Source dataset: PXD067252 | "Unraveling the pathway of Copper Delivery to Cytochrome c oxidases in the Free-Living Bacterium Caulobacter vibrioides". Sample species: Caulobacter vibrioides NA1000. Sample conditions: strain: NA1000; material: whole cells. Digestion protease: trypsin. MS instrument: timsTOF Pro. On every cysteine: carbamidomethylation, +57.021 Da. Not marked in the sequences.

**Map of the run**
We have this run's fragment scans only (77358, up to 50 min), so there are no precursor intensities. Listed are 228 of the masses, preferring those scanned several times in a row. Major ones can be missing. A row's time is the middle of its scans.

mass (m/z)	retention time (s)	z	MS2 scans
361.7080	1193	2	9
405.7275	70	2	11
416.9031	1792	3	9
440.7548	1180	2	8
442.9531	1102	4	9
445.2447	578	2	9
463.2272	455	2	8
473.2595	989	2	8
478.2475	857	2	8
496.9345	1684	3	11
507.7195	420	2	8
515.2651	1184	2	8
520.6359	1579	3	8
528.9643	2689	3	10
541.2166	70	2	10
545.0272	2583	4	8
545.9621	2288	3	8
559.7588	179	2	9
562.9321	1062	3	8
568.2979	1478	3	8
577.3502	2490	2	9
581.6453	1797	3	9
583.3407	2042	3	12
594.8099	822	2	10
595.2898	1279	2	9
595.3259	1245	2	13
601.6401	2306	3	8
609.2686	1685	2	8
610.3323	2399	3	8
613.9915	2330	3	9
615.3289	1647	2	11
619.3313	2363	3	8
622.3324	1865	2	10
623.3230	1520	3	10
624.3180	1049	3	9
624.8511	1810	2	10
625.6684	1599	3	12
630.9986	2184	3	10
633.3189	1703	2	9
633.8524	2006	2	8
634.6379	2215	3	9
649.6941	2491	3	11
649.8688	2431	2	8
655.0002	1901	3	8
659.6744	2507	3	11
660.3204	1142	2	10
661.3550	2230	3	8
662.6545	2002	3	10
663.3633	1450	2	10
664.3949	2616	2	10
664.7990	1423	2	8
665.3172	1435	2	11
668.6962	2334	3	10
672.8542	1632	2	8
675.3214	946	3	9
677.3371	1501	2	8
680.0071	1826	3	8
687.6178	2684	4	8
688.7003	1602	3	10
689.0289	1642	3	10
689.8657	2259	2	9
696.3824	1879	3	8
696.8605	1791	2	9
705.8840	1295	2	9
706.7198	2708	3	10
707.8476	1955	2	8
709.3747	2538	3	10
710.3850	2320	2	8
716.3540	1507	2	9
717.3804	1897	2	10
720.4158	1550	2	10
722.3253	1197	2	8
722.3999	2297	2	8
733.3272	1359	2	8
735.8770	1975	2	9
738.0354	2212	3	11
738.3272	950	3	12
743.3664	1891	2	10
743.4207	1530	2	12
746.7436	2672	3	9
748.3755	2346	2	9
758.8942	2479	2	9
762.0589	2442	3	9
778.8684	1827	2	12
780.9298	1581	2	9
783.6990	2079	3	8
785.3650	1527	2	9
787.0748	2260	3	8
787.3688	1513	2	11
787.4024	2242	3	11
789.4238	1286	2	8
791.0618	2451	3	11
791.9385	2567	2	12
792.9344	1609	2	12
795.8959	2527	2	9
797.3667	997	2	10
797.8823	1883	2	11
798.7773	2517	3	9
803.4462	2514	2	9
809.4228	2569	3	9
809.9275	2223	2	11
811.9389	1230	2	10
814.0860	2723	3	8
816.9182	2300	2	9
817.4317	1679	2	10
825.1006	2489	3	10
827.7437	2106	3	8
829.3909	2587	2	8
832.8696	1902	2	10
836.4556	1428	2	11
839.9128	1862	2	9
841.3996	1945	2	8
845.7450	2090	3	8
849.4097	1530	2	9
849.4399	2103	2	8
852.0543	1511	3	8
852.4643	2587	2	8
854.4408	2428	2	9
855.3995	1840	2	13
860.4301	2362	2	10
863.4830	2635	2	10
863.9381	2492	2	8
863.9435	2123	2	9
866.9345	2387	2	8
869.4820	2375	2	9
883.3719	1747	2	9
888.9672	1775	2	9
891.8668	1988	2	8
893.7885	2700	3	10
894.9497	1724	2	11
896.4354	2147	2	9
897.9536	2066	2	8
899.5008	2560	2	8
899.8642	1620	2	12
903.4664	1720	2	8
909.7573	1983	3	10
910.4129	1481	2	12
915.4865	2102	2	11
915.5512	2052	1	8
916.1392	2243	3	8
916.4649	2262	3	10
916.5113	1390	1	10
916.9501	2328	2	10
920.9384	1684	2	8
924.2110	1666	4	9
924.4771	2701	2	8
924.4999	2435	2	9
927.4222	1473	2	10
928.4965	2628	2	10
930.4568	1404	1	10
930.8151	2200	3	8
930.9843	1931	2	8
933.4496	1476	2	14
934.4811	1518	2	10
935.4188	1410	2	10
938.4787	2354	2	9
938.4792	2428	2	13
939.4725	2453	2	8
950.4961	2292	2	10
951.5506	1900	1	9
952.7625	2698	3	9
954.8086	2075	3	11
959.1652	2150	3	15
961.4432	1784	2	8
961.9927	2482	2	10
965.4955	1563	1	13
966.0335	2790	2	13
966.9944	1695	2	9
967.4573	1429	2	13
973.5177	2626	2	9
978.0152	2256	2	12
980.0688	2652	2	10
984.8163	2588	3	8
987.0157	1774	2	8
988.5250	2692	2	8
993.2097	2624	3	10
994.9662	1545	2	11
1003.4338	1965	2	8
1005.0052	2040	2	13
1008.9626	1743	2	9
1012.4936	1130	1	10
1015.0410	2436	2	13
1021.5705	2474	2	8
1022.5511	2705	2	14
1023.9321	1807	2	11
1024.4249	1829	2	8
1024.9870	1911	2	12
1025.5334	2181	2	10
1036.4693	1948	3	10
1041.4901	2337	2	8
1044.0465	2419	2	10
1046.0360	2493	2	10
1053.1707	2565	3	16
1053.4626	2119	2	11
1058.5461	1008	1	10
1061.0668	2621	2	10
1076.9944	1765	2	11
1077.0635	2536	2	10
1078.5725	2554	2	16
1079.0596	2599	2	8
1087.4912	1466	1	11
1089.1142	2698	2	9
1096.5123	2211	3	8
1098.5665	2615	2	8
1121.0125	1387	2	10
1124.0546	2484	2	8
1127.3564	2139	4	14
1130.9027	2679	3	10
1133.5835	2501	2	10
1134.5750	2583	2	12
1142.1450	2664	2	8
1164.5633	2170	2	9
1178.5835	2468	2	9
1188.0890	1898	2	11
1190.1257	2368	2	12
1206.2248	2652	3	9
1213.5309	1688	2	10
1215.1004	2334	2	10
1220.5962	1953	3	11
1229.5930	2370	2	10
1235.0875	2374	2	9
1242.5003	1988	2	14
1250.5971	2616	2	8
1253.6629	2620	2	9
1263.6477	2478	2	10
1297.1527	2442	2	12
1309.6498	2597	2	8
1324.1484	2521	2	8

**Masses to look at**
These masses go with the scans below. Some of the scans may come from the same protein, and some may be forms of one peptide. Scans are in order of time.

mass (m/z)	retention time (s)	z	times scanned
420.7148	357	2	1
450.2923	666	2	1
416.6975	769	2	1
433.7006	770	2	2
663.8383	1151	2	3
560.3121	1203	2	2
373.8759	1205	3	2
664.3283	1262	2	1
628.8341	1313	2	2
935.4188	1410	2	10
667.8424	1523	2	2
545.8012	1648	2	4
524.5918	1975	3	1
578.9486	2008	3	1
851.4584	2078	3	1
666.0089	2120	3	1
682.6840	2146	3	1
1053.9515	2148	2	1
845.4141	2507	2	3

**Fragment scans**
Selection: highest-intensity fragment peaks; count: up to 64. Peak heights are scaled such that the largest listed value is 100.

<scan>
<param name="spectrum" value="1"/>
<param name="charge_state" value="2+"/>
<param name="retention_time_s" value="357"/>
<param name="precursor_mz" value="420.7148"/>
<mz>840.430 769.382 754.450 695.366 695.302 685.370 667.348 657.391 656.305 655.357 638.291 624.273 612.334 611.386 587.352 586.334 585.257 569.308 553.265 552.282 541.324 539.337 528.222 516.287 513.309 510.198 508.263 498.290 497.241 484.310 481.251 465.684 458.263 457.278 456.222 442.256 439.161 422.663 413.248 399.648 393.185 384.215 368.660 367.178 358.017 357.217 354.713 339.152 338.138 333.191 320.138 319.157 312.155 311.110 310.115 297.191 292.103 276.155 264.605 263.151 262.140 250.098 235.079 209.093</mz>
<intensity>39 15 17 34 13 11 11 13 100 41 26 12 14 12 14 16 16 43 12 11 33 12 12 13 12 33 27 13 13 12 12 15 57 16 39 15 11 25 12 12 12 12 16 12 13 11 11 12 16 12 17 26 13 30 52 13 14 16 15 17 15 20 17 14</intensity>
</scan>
Explained peaks: 262.140 [y2+]; 319.157 [y3+]; 320.138 [y6-NH3++]; 456.222 [y4+]; 585.257 [y5+]; 638.291 [y6-H2O+]; 656.305 [y6+]; 769.382 [y7+]
Match: ALAEHGDK
Match confidence: confident
From: Chaperone protein DnaK (dnaK, P20442)

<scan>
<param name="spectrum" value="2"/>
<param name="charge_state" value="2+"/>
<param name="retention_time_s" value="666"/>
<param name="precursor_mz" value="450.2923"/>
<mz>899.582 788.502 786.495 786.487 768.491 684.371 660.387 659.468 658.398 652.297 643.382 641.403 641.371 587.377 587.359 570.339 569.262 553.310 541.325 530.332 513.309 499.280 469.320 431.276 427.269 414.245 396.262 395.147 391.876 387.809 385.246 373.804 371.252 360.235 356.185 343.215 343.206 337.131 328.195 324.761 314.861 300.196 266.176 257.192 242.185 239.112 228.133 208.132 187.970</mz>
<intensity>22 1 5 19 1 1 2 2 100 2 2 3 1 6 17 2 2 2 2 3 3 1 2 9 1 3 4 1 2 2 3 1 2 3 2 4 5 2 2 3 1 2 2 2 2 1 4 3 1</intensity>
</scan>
Explained peaks: 228.133 [internal AGV]; 242.185 [b2+]; 343.206 [y3-NH3+]; 360.235 [y3+]; 414.245 [y4-NH3+]; 431.276 [y4+]; 469.320 [b5+]; 513.309 [y5-NH3+]; 530.332 [y5+]; 570.339 [y6-NH3+]; 587.359 [y6+]; 641.371 [y7-NH3+]; 658.398 [y7+]; 786.495 [y8+]; 899.582 [p+]
Match: LKAGVAGKR
Match confidence: confident
From: Large ribosomal subunit protein bL35 (rpmI, B8H309)

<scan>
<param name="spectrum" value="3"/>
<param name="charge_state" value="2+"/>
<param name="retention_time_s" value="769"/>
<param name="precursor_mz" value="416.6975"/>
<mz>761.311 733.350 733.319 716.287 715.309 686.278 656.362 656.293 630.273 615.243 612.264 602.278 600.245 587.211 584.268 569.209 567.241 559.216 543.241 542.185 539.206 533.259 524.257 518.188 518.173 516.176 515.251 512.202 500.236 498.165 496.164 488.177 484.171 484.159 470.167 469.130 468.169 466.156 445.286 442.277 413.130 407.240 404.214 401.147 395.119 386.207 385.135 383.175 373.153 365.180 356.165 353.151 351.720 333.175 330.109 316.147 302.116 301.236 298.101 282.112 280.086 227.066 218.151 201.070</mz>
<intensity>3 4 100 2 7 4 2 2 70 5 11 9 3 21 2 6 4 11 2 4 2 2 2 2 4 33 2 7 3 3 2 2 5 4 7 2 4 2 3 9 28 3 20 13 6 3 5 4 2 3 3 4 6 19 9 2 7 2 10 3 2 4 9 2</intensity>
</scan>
Explained peaks: 218.151 [y2+]; 316.147 [y3-NH3+]; 330.109 [internal MS(-18.01)E]; 333.175 [y3+]; 385.135 [internal S(-18.01)EAD]; 386.207 [y4-H2O+]; 401.147 [internal MS(-18.01)EA]; 404.214 [y4+]; 515.251 [y5-H2O+]; 533.259 [y5+]; 584.268 [y6-H2O+]; 602.278 [y6+]; 615.243 [b6+]; 686.278 [b7+]; 715.309 [y7-H2O+]; 716.287 [y7-NH3+]; 733.319 [y7+]
Match: VMS(-18.01)EADAK
Match confidence: likely
Other contenders: VMSE(-18.01)ADAK (unlikely)
From: Large ribosomal subunit protein bL35 (rpmI, B8H309)

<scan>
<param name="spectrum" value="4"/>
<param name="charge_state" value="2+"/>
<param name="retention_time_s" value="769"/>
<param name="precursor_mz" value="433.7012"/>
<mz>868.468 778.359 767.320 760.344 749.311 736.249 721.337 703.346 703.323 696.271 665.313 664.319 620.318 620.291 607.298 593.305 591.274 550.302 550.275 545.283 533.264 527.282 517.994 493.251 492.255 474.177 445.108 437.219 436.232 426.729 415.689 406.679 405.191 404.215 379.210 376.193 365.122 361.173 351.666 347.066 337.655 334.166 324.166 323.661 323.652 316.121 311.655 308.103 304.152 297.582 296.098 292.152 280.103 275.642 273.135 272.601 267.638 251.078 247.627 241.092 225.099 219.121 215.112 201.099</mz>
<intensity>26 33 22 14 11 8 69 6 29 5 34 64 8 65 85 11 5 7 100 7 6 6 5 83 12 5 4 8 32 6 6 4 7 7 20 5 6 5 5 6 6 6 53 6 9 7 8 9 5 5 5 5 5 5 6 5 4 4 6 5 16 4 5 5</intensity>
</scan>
Explained peaks: 404.215 [y4+]; 533.264 [y5+]; 620.291 [y6+]; 703.323 [y7-CH4SO+]; 749.311 [y7-H2O+]; 767.320 [y7+]
Match: VM(+15.99)SEADAK
Match confidence: probable
From: Large ribosomal subunit protein bL35 (rpmI, B8H309)

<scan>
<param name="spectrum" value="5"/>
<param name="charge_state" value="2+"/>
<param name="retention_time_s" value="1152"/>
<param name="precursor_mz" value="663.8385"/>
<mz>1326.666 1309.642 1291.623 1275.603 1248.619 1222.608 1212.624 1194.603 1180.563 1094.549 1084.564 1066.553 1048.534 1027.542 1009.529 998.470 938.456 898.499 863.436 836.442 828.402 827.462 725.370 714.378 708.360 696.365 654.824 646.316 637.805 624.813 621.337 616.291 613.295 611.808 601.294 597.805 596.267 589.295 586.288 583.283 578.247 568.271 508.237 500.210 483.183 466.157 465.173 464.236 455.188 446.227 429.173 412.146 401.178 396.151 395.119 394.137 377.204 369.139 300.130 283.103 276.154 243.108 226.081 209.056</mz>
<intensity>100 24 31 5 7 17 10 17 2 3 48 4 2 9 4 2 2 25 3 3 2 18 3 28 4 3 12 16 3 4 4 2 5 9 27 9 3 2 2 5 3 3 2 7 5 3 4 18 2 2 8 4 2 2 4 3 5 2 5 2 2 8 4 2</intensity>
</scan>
Explained peaks: 226.081 [b2-NH3+]; 243.108 [b2+]; 276.154 [y2+]; 283.103 [b3-NH3+]; 300.130 [b3+]; 377.204 [y3+]; 401.178 [a4+]; 412.146 [b4-NH3+]; 429.173 [b4+]; 446.227 [y4-H2O+]; 455.188 [internal HSTE]; 464.236 [y4+]; 483.183 [b5-NH3+]; 500.210 [b5+]; 583.283 [y5-H2O+]; 596.267 [b6-NH3+]; 597.805 [y11-H2O++]; 601.294 [y5+]; 613.295 [b6+]; 696.365 [y6-H2O+]; 714.378 [y6+]; 827.462 [y7+]; 863.436 [b8+]; 898.499 [y8+]; 1009.529 [y9-H2O+]; 1027.542 [y9+]; 1066.553 [y10-H2O+]; 1084.564 [y10+]; 1180.563 [b11+]; 1194.603 [y11-H2O+]; 1212.624 [y11+]; 1326.666 [p+]
Match: NQGEAILHSTEK
Match confidence: confident
From: Chaperone protein DnaK (dnaK, P20442)

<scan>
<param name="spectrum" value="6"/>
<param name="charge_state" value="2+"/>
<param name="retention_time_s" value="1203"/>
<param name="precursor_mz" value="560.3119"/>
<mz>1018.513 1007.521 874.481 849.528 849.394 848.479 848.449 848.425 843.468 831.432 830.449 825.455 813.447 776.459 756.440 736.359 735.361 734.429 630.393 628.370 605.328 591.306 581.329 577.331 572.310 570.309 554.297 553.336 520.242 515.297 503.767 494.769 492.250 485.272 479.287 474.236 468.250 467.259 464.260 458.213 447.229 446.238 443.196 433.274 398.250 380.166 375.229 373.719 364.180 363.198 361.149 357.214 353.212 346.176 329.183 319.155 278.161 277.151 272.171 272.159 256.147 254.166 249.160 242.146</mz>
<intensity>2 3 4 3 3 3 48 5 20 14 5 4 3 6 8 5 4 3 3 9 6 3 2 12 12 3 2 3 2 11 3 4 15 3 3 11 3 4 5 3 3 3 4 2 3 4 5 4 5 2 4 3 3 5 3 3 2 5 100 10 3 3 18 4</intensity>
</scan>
Explained peaks: 249.160 [a2+]; 272.171 [y2+]; 277.151 [b2+]; 329.183 [internal SQI]; 346.176 [b3-H2O+]; 357.214 [internal IKD]; 364.180 [b3+]; 474.236 [b4-H2O+]; 485.272 [internal QIKD]; 492.250 [b4+]; 494.769 [y8-H2O++]; 503.767 [y8++]; 515.297 [y4+]; 577.331 [a5+]; 605.328 [b5+]; 628.370 [y5+]; 756.440 [y6+]; 825.455 [y7-H2O+]; 830.449 [b7-H2O+]; 831.432 [b7-NH3+]; 843.468 [y7+]; 848.449 [b7+]
Match: LYSQIKDPR
Match confidence: confident
From: FAD-dependent dehydrogenase (CCNA_01490, A0A0H3C7H0)

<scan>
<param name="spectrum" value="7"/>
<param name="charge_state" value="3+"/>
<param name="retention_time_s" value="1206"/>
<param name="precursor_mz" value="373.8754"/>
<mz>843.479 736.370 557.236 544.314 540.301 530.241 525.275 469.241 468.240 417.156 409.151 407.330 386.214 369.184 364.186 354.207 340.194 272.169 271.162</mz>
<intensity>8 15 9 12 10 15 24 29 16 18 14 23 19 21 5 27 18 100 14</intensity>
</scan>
Same neutral mass as scan 6, in a different charge state and at about the same time. Shared peaks include that scan's b3+, y2+ and y7+.
Explained peaks: 272.169 [y2+]; 364.186 [b3+]; 369.184 [y3-H2O+]; 843.479 [y7+]
Match: LYSQIKDPR
Match confidence: probable
From: FAD-dependent dehydrogenase (CCNA_01490, A0A0H3C7H0)

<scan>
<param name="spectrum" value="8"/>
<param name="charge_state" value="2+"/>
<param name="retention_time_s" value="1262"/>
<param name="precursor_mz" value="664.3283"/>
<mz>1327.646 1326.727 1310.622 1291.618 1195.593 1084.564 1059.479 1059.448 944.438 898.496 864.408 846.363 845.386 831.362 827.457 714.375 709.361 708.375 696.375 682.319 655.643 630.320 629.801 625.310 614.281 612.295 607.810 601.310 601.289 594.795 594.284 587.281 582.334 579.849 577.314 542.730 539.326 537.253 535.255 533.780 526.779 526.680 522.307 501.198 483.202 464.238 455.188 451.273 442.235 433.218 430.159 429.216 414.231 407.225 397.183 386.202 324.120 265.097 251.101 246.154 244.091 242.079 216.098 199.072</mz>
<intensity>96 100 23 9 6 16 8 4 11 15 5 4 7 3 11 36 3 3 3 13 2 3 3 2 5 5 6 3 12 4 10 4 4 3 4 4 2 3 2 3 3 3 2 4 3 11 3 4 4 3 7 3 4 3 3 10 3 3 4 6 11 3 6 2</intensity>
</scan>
Against scan 5, the neutral mass is about 0.98 Da heavier. Recurring here: that scan's y4+, y5+, y6+, y7+, y8+ and y10+. Shifted by that mass: scan 5's b2+ to 244.091, b4+ to 430.159, b5+ to 501.198, b6+ to 614.281, b8+ to 864.408.
Explained peaks: 216.098 [a2+]; 244.091 [b2+]; 414.231 [y7++]; 430.159 [b4+]; 455.188 [internal HSTE]; 464.238 [y4+]; 501.198 [b5+]; 533.780 [y10-H2O++]; 601.289 [y5+]; 614.281 [b6+]; 696.375 [y6-H2O+]; 709.361 [b7-H2O+]; 714.375 [y6+]; 827.457 [y7+]; 864.408 [b8+]; 898.496 [y8+]; 1084.564 [y10+]; 1195.593 [y11-NH3+]; 1327.646 [p+]
Match: N(+0.98)QGEAILHSTEK
Match confidence: likely
Other contenders: NQ(+0.98)GEAILHSTEK (unlikely)
From: Chaperone protein DnaK (dnaK, P20442)

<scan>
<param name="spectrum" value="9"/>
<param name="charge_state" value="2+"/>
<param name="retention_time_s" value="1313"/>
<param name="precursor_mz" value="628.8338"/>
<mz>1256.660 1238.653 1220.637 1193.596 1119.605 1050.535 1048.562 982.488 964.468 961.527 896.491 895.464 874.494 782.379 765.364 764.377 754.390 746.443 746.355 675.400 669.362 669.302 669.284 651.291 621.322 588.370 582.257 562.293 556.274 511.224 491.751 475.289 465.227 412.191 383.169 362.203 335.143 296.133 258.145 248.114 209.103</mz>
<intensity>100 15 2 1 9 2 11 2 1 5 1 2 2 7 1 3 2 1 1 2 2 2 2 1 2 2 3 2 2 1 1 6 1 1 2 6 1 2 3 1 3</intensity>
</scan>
Explained peaks: 209.103 [b2+]; 258.145 [y2-NH3+]; 296.133 [b3+]; 362.203 [y3+]; 383.169 [b4+]; 475.289 [y4+]; 491.751 [b11++]; 511.224 [b6+]; 582.257 [b7+]; 588.370 [y5+]; 651.291 [b8-H2O+]; 669.302 [b8+]; 675.400 [y6+]; 746.443 [y7+]; 764.377 [b9-H2O+]; 782.379 [b9+]; 874.494 [y9+]; 895.464 [b10+]; 961.527 [y10+]; 964.468 [b11-H2O+]; 982.488 [b11+]; 1048.562 [y11+]; 1119.605 [y12+]; 1256.660 [p+]
Match: HASSGAASLLSQK
Match confidence: confident
From: Aspartate carbamoyltransferase catalytic subunit (pyrB, Q9A5K4)

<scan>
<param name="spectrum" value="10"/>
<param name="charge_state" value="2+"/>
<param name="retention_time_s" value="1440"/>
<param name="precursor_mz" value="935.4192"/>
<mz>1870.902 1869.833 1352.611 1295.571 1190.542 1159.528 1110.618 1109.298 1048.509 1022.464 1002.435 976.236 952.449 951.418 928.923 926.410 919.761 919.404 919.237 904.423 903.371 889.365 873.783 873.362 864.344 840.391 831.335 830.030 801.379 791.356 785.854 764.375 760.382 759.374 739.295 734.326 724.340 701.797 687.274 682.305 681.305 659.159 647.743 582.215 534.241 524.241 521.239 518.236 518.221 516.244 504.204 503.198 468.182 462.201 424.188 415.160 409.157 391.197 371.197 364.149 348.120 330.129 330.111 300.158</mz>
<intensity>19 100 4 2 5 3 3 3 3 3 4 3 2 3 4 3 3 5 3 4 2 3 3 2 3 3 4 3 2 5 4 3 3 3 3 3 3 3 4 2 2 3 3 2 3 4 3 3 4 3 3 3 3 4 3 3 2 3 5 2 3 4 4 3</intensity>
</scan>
Explained peaks: 300.158 [b3+]; 371.197 [b4+]; 518.221 [b5+]; 524.241 [y11++]; 681.305 [b6+]; 734.326 [y8+]; 759.374 [b8-CH4SO+]; 785.854 [y16++]; 791.356 [y9+]; 919.404 [y10+]; 926.410 [p-H2O++]; 951.418 [b9+]; 1352.611 [y14+]; 1869.833 [p+]
Match: LGEAM(+15.99)YAAQQGSAEGGDAK
Match confidence: probable
From: Chaperone protein DnaK (dnaK, P20442)

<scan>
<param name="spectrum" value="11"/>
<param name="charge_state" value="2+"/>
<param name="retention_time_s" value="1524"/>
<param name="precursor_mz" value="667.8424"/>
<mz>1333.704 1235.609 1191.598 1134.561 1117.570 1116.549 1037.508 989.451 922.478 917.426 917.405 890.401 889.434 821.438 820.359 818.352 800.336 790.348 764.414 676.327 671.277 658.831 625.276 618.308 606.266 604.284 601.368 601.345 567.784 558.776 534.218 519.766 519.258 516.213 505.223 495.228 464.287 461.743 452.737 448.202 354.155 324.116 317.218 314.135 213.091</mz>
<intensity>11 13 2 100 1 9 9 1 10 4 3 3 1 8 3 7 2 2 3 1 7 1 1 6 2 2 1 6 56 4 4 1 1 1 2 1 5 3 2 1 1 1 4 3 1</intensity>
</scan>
Explained peaks: 314.135 [internal TPD]; 317.218 [y3+]; 448.202 [internal YHF]; 452.737 [y8-H2O++]; 461.743 [y8++]; 464.287 [y4+]; 505.223 [internal GYHF]; 519.258 [y9++]; 534.218 [internal PDTGY]; 558.776 [y10-H2O++]; 567.784 [y10++]; 601.345 [y5+]; 618.308 [y11++]; 658.831 [p-H2O++]; 671.277 [internal PDTGYH]; 764.414 [y6+]; 821.438 [y7+]; 922.478 [y8+]; 1037.508 [y9+]; 1116.549 [y10-H2O+]; 1134.561 [y10+]; 1235.609 [y11+]
Match: VTPDTGYHFVAK
Match confidence: confident
From: FAD-dependent dehydrogenase (CCNA_01490, A0A0H3C7H0)

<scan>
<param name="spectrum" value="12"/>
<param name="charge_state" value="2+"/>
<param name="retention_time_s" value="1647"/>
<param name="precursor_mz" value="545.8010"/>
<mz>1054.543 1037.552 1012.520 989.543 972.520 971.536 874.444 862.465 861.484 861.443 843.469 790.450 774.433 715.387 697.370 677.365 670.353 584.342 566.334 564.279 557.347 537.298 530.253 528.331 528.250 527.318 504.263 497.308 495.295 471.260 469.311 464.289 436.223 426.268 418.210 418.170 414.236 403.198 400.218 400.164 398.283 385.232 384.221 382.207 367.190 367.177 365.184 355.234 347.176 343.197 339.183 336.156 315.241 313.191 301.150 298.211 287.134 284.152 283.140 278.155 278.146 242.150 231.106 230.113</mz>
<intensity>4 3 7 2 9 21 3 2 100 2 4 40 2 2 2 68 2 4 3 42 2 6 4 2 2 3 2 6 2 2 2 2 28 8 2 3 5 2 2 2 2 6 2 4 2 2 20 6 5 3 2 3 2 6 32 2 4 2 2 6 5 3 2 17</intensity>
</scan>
Explained peaks: 230.113 [b2+]; 242.150 [internal IQ]; 278.155 [y2+]; 283.140 [b3-H2O+]; 287.134 [internal QAS]; 298.211 [internal ALI]; 301.150 [b3+]; 339.183 [y6++]; 347.176 [y3-H2O+]; 355.234 [internal LIQ]; 365.184 [y3+]; 400.218 [internal IQAS]; 414.236 [b4+]; 418.210 [y4-H2O+]; 426.268 [internal QALI]; 436.223 [y4+]; 527.318 [b5+]; 564.279 [y5+]; 677.365 [y6+]; 790.450 [y7+]; 843.469 [y8-H2O+]; 861.484 [y8+]; 971.536 [y9-H2O+]; 972.520 [y9-NH3+]; 989.543 [y9+]
Match: TQALIQASMK
Match confidence: confident
From: Chaperone protein DnaK (dnaK, P20442)

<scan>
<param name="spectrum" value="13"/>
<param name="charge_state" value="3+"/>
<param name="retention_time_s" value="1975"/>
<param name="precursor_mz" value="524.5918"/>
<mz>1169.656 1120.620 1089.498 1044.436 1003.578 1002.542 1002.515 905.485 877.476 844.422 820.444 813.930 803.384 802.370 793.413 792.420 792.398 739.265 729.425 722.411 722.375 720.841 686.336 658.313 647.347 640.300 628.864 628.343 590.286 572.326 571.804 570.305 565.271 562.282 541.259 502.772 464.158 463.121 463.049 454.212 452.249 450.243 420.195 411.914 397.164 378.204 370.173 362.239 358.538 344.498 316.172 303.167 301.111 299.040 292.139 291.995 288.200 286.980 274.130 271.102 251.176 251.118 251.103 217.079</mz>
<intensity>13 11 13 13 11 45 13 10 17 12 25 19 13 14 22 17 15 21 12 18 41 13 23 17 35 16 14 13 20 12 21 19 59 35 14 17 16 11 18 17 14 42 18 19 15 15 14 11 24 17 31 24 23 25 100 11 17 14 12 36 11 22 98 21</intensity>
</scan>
Explained peaks: 251.103 [a2+]; 274.130 [y4-H2O++]; 292.139 [internal PGH]; 450.243 [y3+]; 565.271 [y4+]; 570.305 [y10++]; 647.347 [y12++]; 792.398 [y7+]; 905.485 [y8+]; 1002.542 [y9+]
Match: DYPGHPLAGVDFQR
Match confidence: confident
From: FAD-dependent dehydrogenase (CCNA_01490, A0A0H3C7H0)

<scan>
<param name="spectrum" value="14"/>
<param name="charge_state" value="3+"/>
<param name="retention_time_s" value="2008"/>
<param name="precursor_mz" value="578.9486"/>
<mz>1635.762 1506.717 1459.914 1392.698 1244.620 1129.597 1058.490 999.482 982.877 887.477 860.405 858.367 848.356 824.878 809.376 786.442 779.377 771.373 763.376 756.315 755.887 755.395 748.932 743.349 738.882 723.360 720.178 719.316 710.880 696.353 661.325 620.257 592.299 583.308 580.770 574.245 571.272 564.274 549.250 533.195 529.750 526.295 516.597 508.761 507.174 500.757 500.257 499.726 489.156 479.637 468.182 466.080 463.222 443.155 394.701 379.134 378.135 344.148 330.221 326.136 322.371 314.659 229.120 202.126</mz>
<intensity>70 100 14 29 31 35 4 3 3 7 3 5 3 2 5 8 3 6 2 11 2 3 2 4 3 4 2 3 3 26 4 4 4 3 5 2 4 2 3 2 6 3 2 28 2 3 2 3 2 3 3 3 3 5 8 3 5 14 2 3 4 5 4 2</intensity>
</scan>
Explained peaks: 229.120 [b2+]; 326.136 [b3-H2O+]; 344.148 [b3+]; 394.701 [y7++]; 507.174 [internal EDFD]; 508.761 [y9++]; 696.353 [y12++]; 719.316 [b6+]; 771.373 [y7-NH3+]; 809.376 [y14-H2O++]; 848.356 [b7+]; 887.477 [y8+]; 999.482 [y9-NH3+]; 1129.597 [y10+]; 1244.620 [y11+]; 1506.717 [y13+]; 1635.762 [y14+]
Match: VEDFDIEVGEDGVRR
Match confidence: confident
From: FAD-dependent dehydrogenase (CCNA_01490, A0A0H3C7H0)

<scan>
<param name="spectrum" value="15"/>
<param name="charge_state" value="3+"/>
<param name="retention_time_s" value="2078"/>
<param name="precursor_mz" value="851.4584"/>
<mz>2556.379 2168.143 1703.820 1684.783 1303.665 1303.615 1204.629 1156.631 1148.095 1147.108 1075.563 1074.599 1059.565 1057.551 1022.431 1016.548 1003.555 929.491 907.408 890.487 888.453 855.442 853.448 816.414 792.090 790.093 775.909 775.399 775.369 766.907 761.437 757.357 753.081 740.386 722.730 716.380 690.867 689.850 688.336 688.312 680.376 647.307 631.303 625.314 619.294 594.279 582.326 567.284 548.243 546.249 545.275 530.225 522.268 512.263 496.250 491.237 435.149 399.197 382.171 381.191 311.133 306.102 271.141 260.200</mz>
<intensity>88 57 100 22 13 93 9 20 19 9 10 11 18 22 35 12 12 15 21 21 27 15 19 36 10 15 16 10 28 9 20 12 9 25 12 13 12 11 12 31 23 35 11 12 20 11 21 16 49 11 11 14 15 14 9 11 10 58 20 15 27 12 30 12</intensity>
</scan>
Explained peaks: 260.200 [y2+]; 522.268 [b5+]; 625.314 [b13++]; 761.437 [y7+]; 775.399 [b16++]; 890.487 [y8+]; 1003.555 [y9+]; 1074.599 [y10+]; 1075.563 [y21-H2O++]; 1147.108 [b23++]; 2168.143 [y21+]
Match: ALAEHGDKVGAAEKTAIETGITELK
Match confidence: probable
From: Chaperone protein DnaK (dnaK, P20442)
Probable second peptide in the scan: AGAAQPAIDMGVEMNAR (2+, m/z 851.41): 271.141 [b4+]; 399.197 [b5+]; 491.237 [y4+]; 496.250 [b6+]; 567.284 [b7+]; 680.376 [b8+]; 907.408 [y8+]; 1303.615 [y12+]

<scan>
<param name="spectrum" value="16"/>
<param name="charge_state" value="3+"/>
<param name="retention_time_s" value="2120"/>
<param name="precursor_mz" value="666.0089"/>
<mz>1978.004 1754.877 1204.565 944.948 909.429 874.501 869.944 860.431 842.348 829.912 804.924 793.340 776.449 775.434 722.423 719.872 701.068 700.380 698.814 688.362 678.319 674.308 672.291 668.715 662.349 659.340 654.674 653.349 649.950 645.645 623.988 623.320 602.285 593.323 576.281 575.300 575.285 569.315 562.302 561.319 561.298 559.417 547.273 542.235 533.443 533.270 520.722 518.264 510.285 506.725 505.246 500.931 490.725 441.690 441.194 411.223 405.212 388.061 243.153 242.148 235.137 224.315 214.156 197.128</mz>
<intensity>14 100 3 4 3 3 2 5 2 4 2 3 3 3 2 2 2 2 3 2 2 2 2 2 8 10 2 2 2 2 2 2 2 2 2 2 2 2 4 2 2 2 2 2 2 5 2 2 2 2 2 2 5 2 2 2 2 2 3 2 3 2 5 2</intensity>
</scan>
Explained peaks: 214.156 [a2+]; 242.148 [b2+]; 405.212 [y3+]; 411.223 [internal PDVV]; 561.298 [y5+]; 593.323 [y11++]; 602.285 [b11-H2O++]; 623.320 [y17+++]; 653.349 [y12-NH3++]; 659.340 [b12-NH3++]; 662.349 [y6+]; 674.308 [b6+]; 775.434 [y7+]; 874.501 [y8+]; 1204.565 [b11-NH3+]; 1754.877 [y16+]
Match: QIPGYDHPDVVLTGVETR
Match confidence: probable
From: FAD-dependent dehydrogenase (CCNA_01490, A0A0H3C7H0)

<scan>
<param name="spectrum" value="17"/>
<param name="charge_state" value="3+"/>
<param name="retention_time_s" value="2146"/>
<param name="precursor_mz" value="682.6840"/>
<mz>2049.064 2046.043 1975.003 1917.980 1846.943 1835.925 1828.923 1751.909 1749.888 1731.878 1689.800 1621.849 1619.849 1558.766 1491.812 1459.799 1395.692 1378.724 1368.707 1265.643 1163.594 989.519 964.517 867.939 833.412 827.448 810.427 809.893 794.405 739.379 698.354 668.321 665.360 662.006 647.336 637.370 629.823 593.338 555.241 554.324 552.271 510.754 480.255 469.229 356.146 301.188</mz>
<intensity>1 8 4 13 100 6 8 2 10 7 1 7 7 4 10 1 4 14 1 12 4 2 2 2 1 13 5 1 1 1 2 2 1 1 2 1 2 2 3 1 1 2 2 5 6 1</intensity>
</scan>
Explained peaks: 356.146 [internal PEE]; 469.229 [internal PEEI]; 480.255 [y4+]; 555.241 [b6+]; 593.338 [y5+]; 668.321 [b7+]; 810.427 [y7-NH3+]; 827.448 [y7+]; 964.517 [y8+]; 1265.643 [y11+]; 1378.724 [y12+]; 1491.812 [y13+]; 1731.878 [y15-H2O+]; 1749.888 [y15+]; 1828.923 [y16-H2O+]; 1846.943 [y16+]; 1917.980 [y17+]; 1975.003 [y18+]; 2046.043 [p+]
Match: AGAPEEILTEAHPHIGTFR
Match confidence: confident
From: FAD-dependent dehydrogenase (CCNA_01490, A0A0H3C7H0)

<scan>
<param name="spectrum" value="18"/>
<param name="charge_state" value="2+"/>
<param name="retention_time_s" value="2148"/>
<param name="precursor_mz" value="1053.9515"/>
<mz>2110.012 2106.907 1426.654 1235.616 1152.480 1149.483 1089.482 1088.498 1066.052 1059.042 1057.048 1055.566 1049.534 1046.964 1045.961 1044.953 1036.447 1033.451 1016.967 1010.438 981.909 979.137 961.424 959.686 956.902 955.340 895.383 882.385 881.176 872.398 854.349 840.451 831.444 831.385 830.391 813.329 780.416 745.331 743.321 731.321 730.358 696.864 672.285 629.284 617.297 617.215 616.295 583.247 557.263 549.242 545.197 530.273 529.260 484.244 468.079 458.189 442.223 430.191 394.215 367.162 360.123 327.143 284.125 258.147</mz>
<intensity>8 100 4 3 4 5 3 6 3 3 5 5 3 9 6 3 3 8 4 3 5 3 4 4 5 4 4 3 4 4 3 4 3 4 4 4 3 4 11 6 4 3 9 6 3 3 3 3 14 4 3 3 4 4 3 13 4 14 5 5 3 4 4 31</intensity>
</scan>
Explained peaks: 258.147 [y3+]; 430.191 [a5+]; 458.189 [b5+]; 484.244 [y5-NH3+]; 529.260 [a6+]; 557.263 [b6+]; 616.295 [y6+]; 672.285 [b7+]; 731.321 [y7+]; 743.321 [b8+]; 830.391 [y8+]; 854.349 [b9-H2O+]; 1044.953 [p-H2O++]; 2106.907 [p+]
Match: ADDGVVDAEFEEVDDN(+0.98)KPAA
Match confidence: possible
From: Chaperone protein DnaK (dnaK, P20442), if the peptide is right

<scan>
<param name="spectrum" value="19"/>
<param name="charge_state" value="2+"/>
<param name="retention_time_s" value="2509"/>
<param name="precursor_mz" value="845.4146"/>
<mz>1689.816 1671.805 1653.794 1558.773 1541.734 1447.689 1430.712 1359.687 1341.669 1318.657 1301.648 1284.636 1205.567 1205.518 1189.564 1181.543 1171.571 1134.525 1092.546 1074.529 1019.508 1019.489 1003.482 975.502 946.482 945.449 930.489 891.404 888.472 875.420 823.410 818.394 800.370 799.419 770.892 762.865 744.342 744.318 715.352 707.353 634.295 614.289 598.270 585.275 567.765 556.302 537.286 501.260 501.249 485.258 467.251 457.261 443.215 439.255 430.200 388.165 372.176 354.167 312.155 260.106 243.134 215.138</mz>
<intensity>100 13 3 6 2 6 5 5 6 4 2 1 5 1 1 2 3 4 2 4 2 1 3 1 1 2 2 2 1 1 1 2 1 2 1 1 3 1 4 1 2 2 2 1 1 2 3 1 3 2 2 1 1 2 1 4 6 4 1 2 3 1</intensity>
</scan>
Explained peaks: 260.106 [b2+]; 388.165 [b4+]; 485.258 [y3+]; 614.289 [y4+]; 634.295 [b6+]; 715.352 [y12++]; 770.892 [y13-NH3++]; 800.370 [b8-H2O+]; 818.394 [b8+]; 1284.636 [y10-NH3+]; 1301.648 [y10+]
Match: MQGAFVPSTREYFR picked at isotope +1
Match confidence: likely
From: Aspartate carbamoyltransferase catalytic subunit (pyrB, Q9A5K4), if the peptide is right

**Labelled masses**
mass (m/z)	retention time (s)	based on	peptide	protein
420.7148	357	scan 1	ALAEHGDK	dnaK
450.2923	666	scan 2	LKAGVAGKR	rpmI
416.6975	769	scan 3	VMS(-18.01)EADAK (site uncertain)	rpmI
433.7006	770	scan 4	VM(+15.99)SEADAK	rpmI
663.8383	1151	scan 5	NQGEAILHSTEK	dnaK
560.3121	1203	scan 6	LYSQIKDPR	FAD-dependent dehydrogenase (A0A0H3C7H0)
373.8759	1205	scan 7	LYSQIKDPR	FAD-dependent dehydrogenase (A0A0H3C7H0)
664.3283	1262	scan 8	N(+0.98)QGEAILHSTEK (site uncertain)	dnaK
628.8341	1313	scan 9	HASSGAASLLSQK	pyrB
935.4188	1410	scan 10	LGEAM(+15.99)YAAQQGSAEGGDAK	dnaK
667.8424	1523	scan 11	VTPDTGYHFVAK	FAD-dependent dehydrogenase (A0A0H3C7H0)
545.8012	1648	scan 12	TQALIQASMK	dnaK
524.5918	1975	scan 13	DYPGHPLAGVDFQR	FAD-dependent dehydrogenase (A0A0H3C7H0)
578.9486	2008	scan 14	VEDFDIEVGEDGVRR	FAD-dependent dehydrogenase (A0A0H3C7H0)
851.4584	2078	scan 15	ALAEHGDKVGAAEKTAIETGITELK	dnaK
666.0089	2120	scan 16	QIPGYDHPDVVLTGVETR	FAD-dependent dehydrogenase (A0A0H3C7H0)
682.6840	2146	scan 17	AGAPEEILTEAHPHIGTFR	FAD-dependent dehydrogenase (A0A0H3C7H0)
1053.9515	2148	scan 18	ADDGVVDAEFEEVDDN(+0.98)KPAA (uncertain)	dnaK, if the peptide is right
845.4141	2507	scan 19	MQGAFVPSTREYFR picked at isotope +1 (uncertain)	pyrB, if the peptide is right

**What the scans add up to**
- Scans 1, 5, 8, 10, 12 and 15: 5 peptides of Chaperone protein DnaK (dnaK, P20442). These scans cover residues 532-568 and 583-611 of its 631 residues. Scan 18 may belong here too.
- Scans 2, 3 and 4: 2 peptides of Large ribosomal subunit protein bL35 (rpmI, B8H309). These scans cover residues 22-30 and 49-56 of its 66 residues.
- Scans 6, 7, 11, 13, 14, 16 and 17: 6 peptides of FAD-dependent dehydrogenase (CCNA_01490, A0A0H3C7H0). These scans cover residues 79-90, 169-177, 190-208, 233-247, 384-397 and 468-485 of its 546 residues.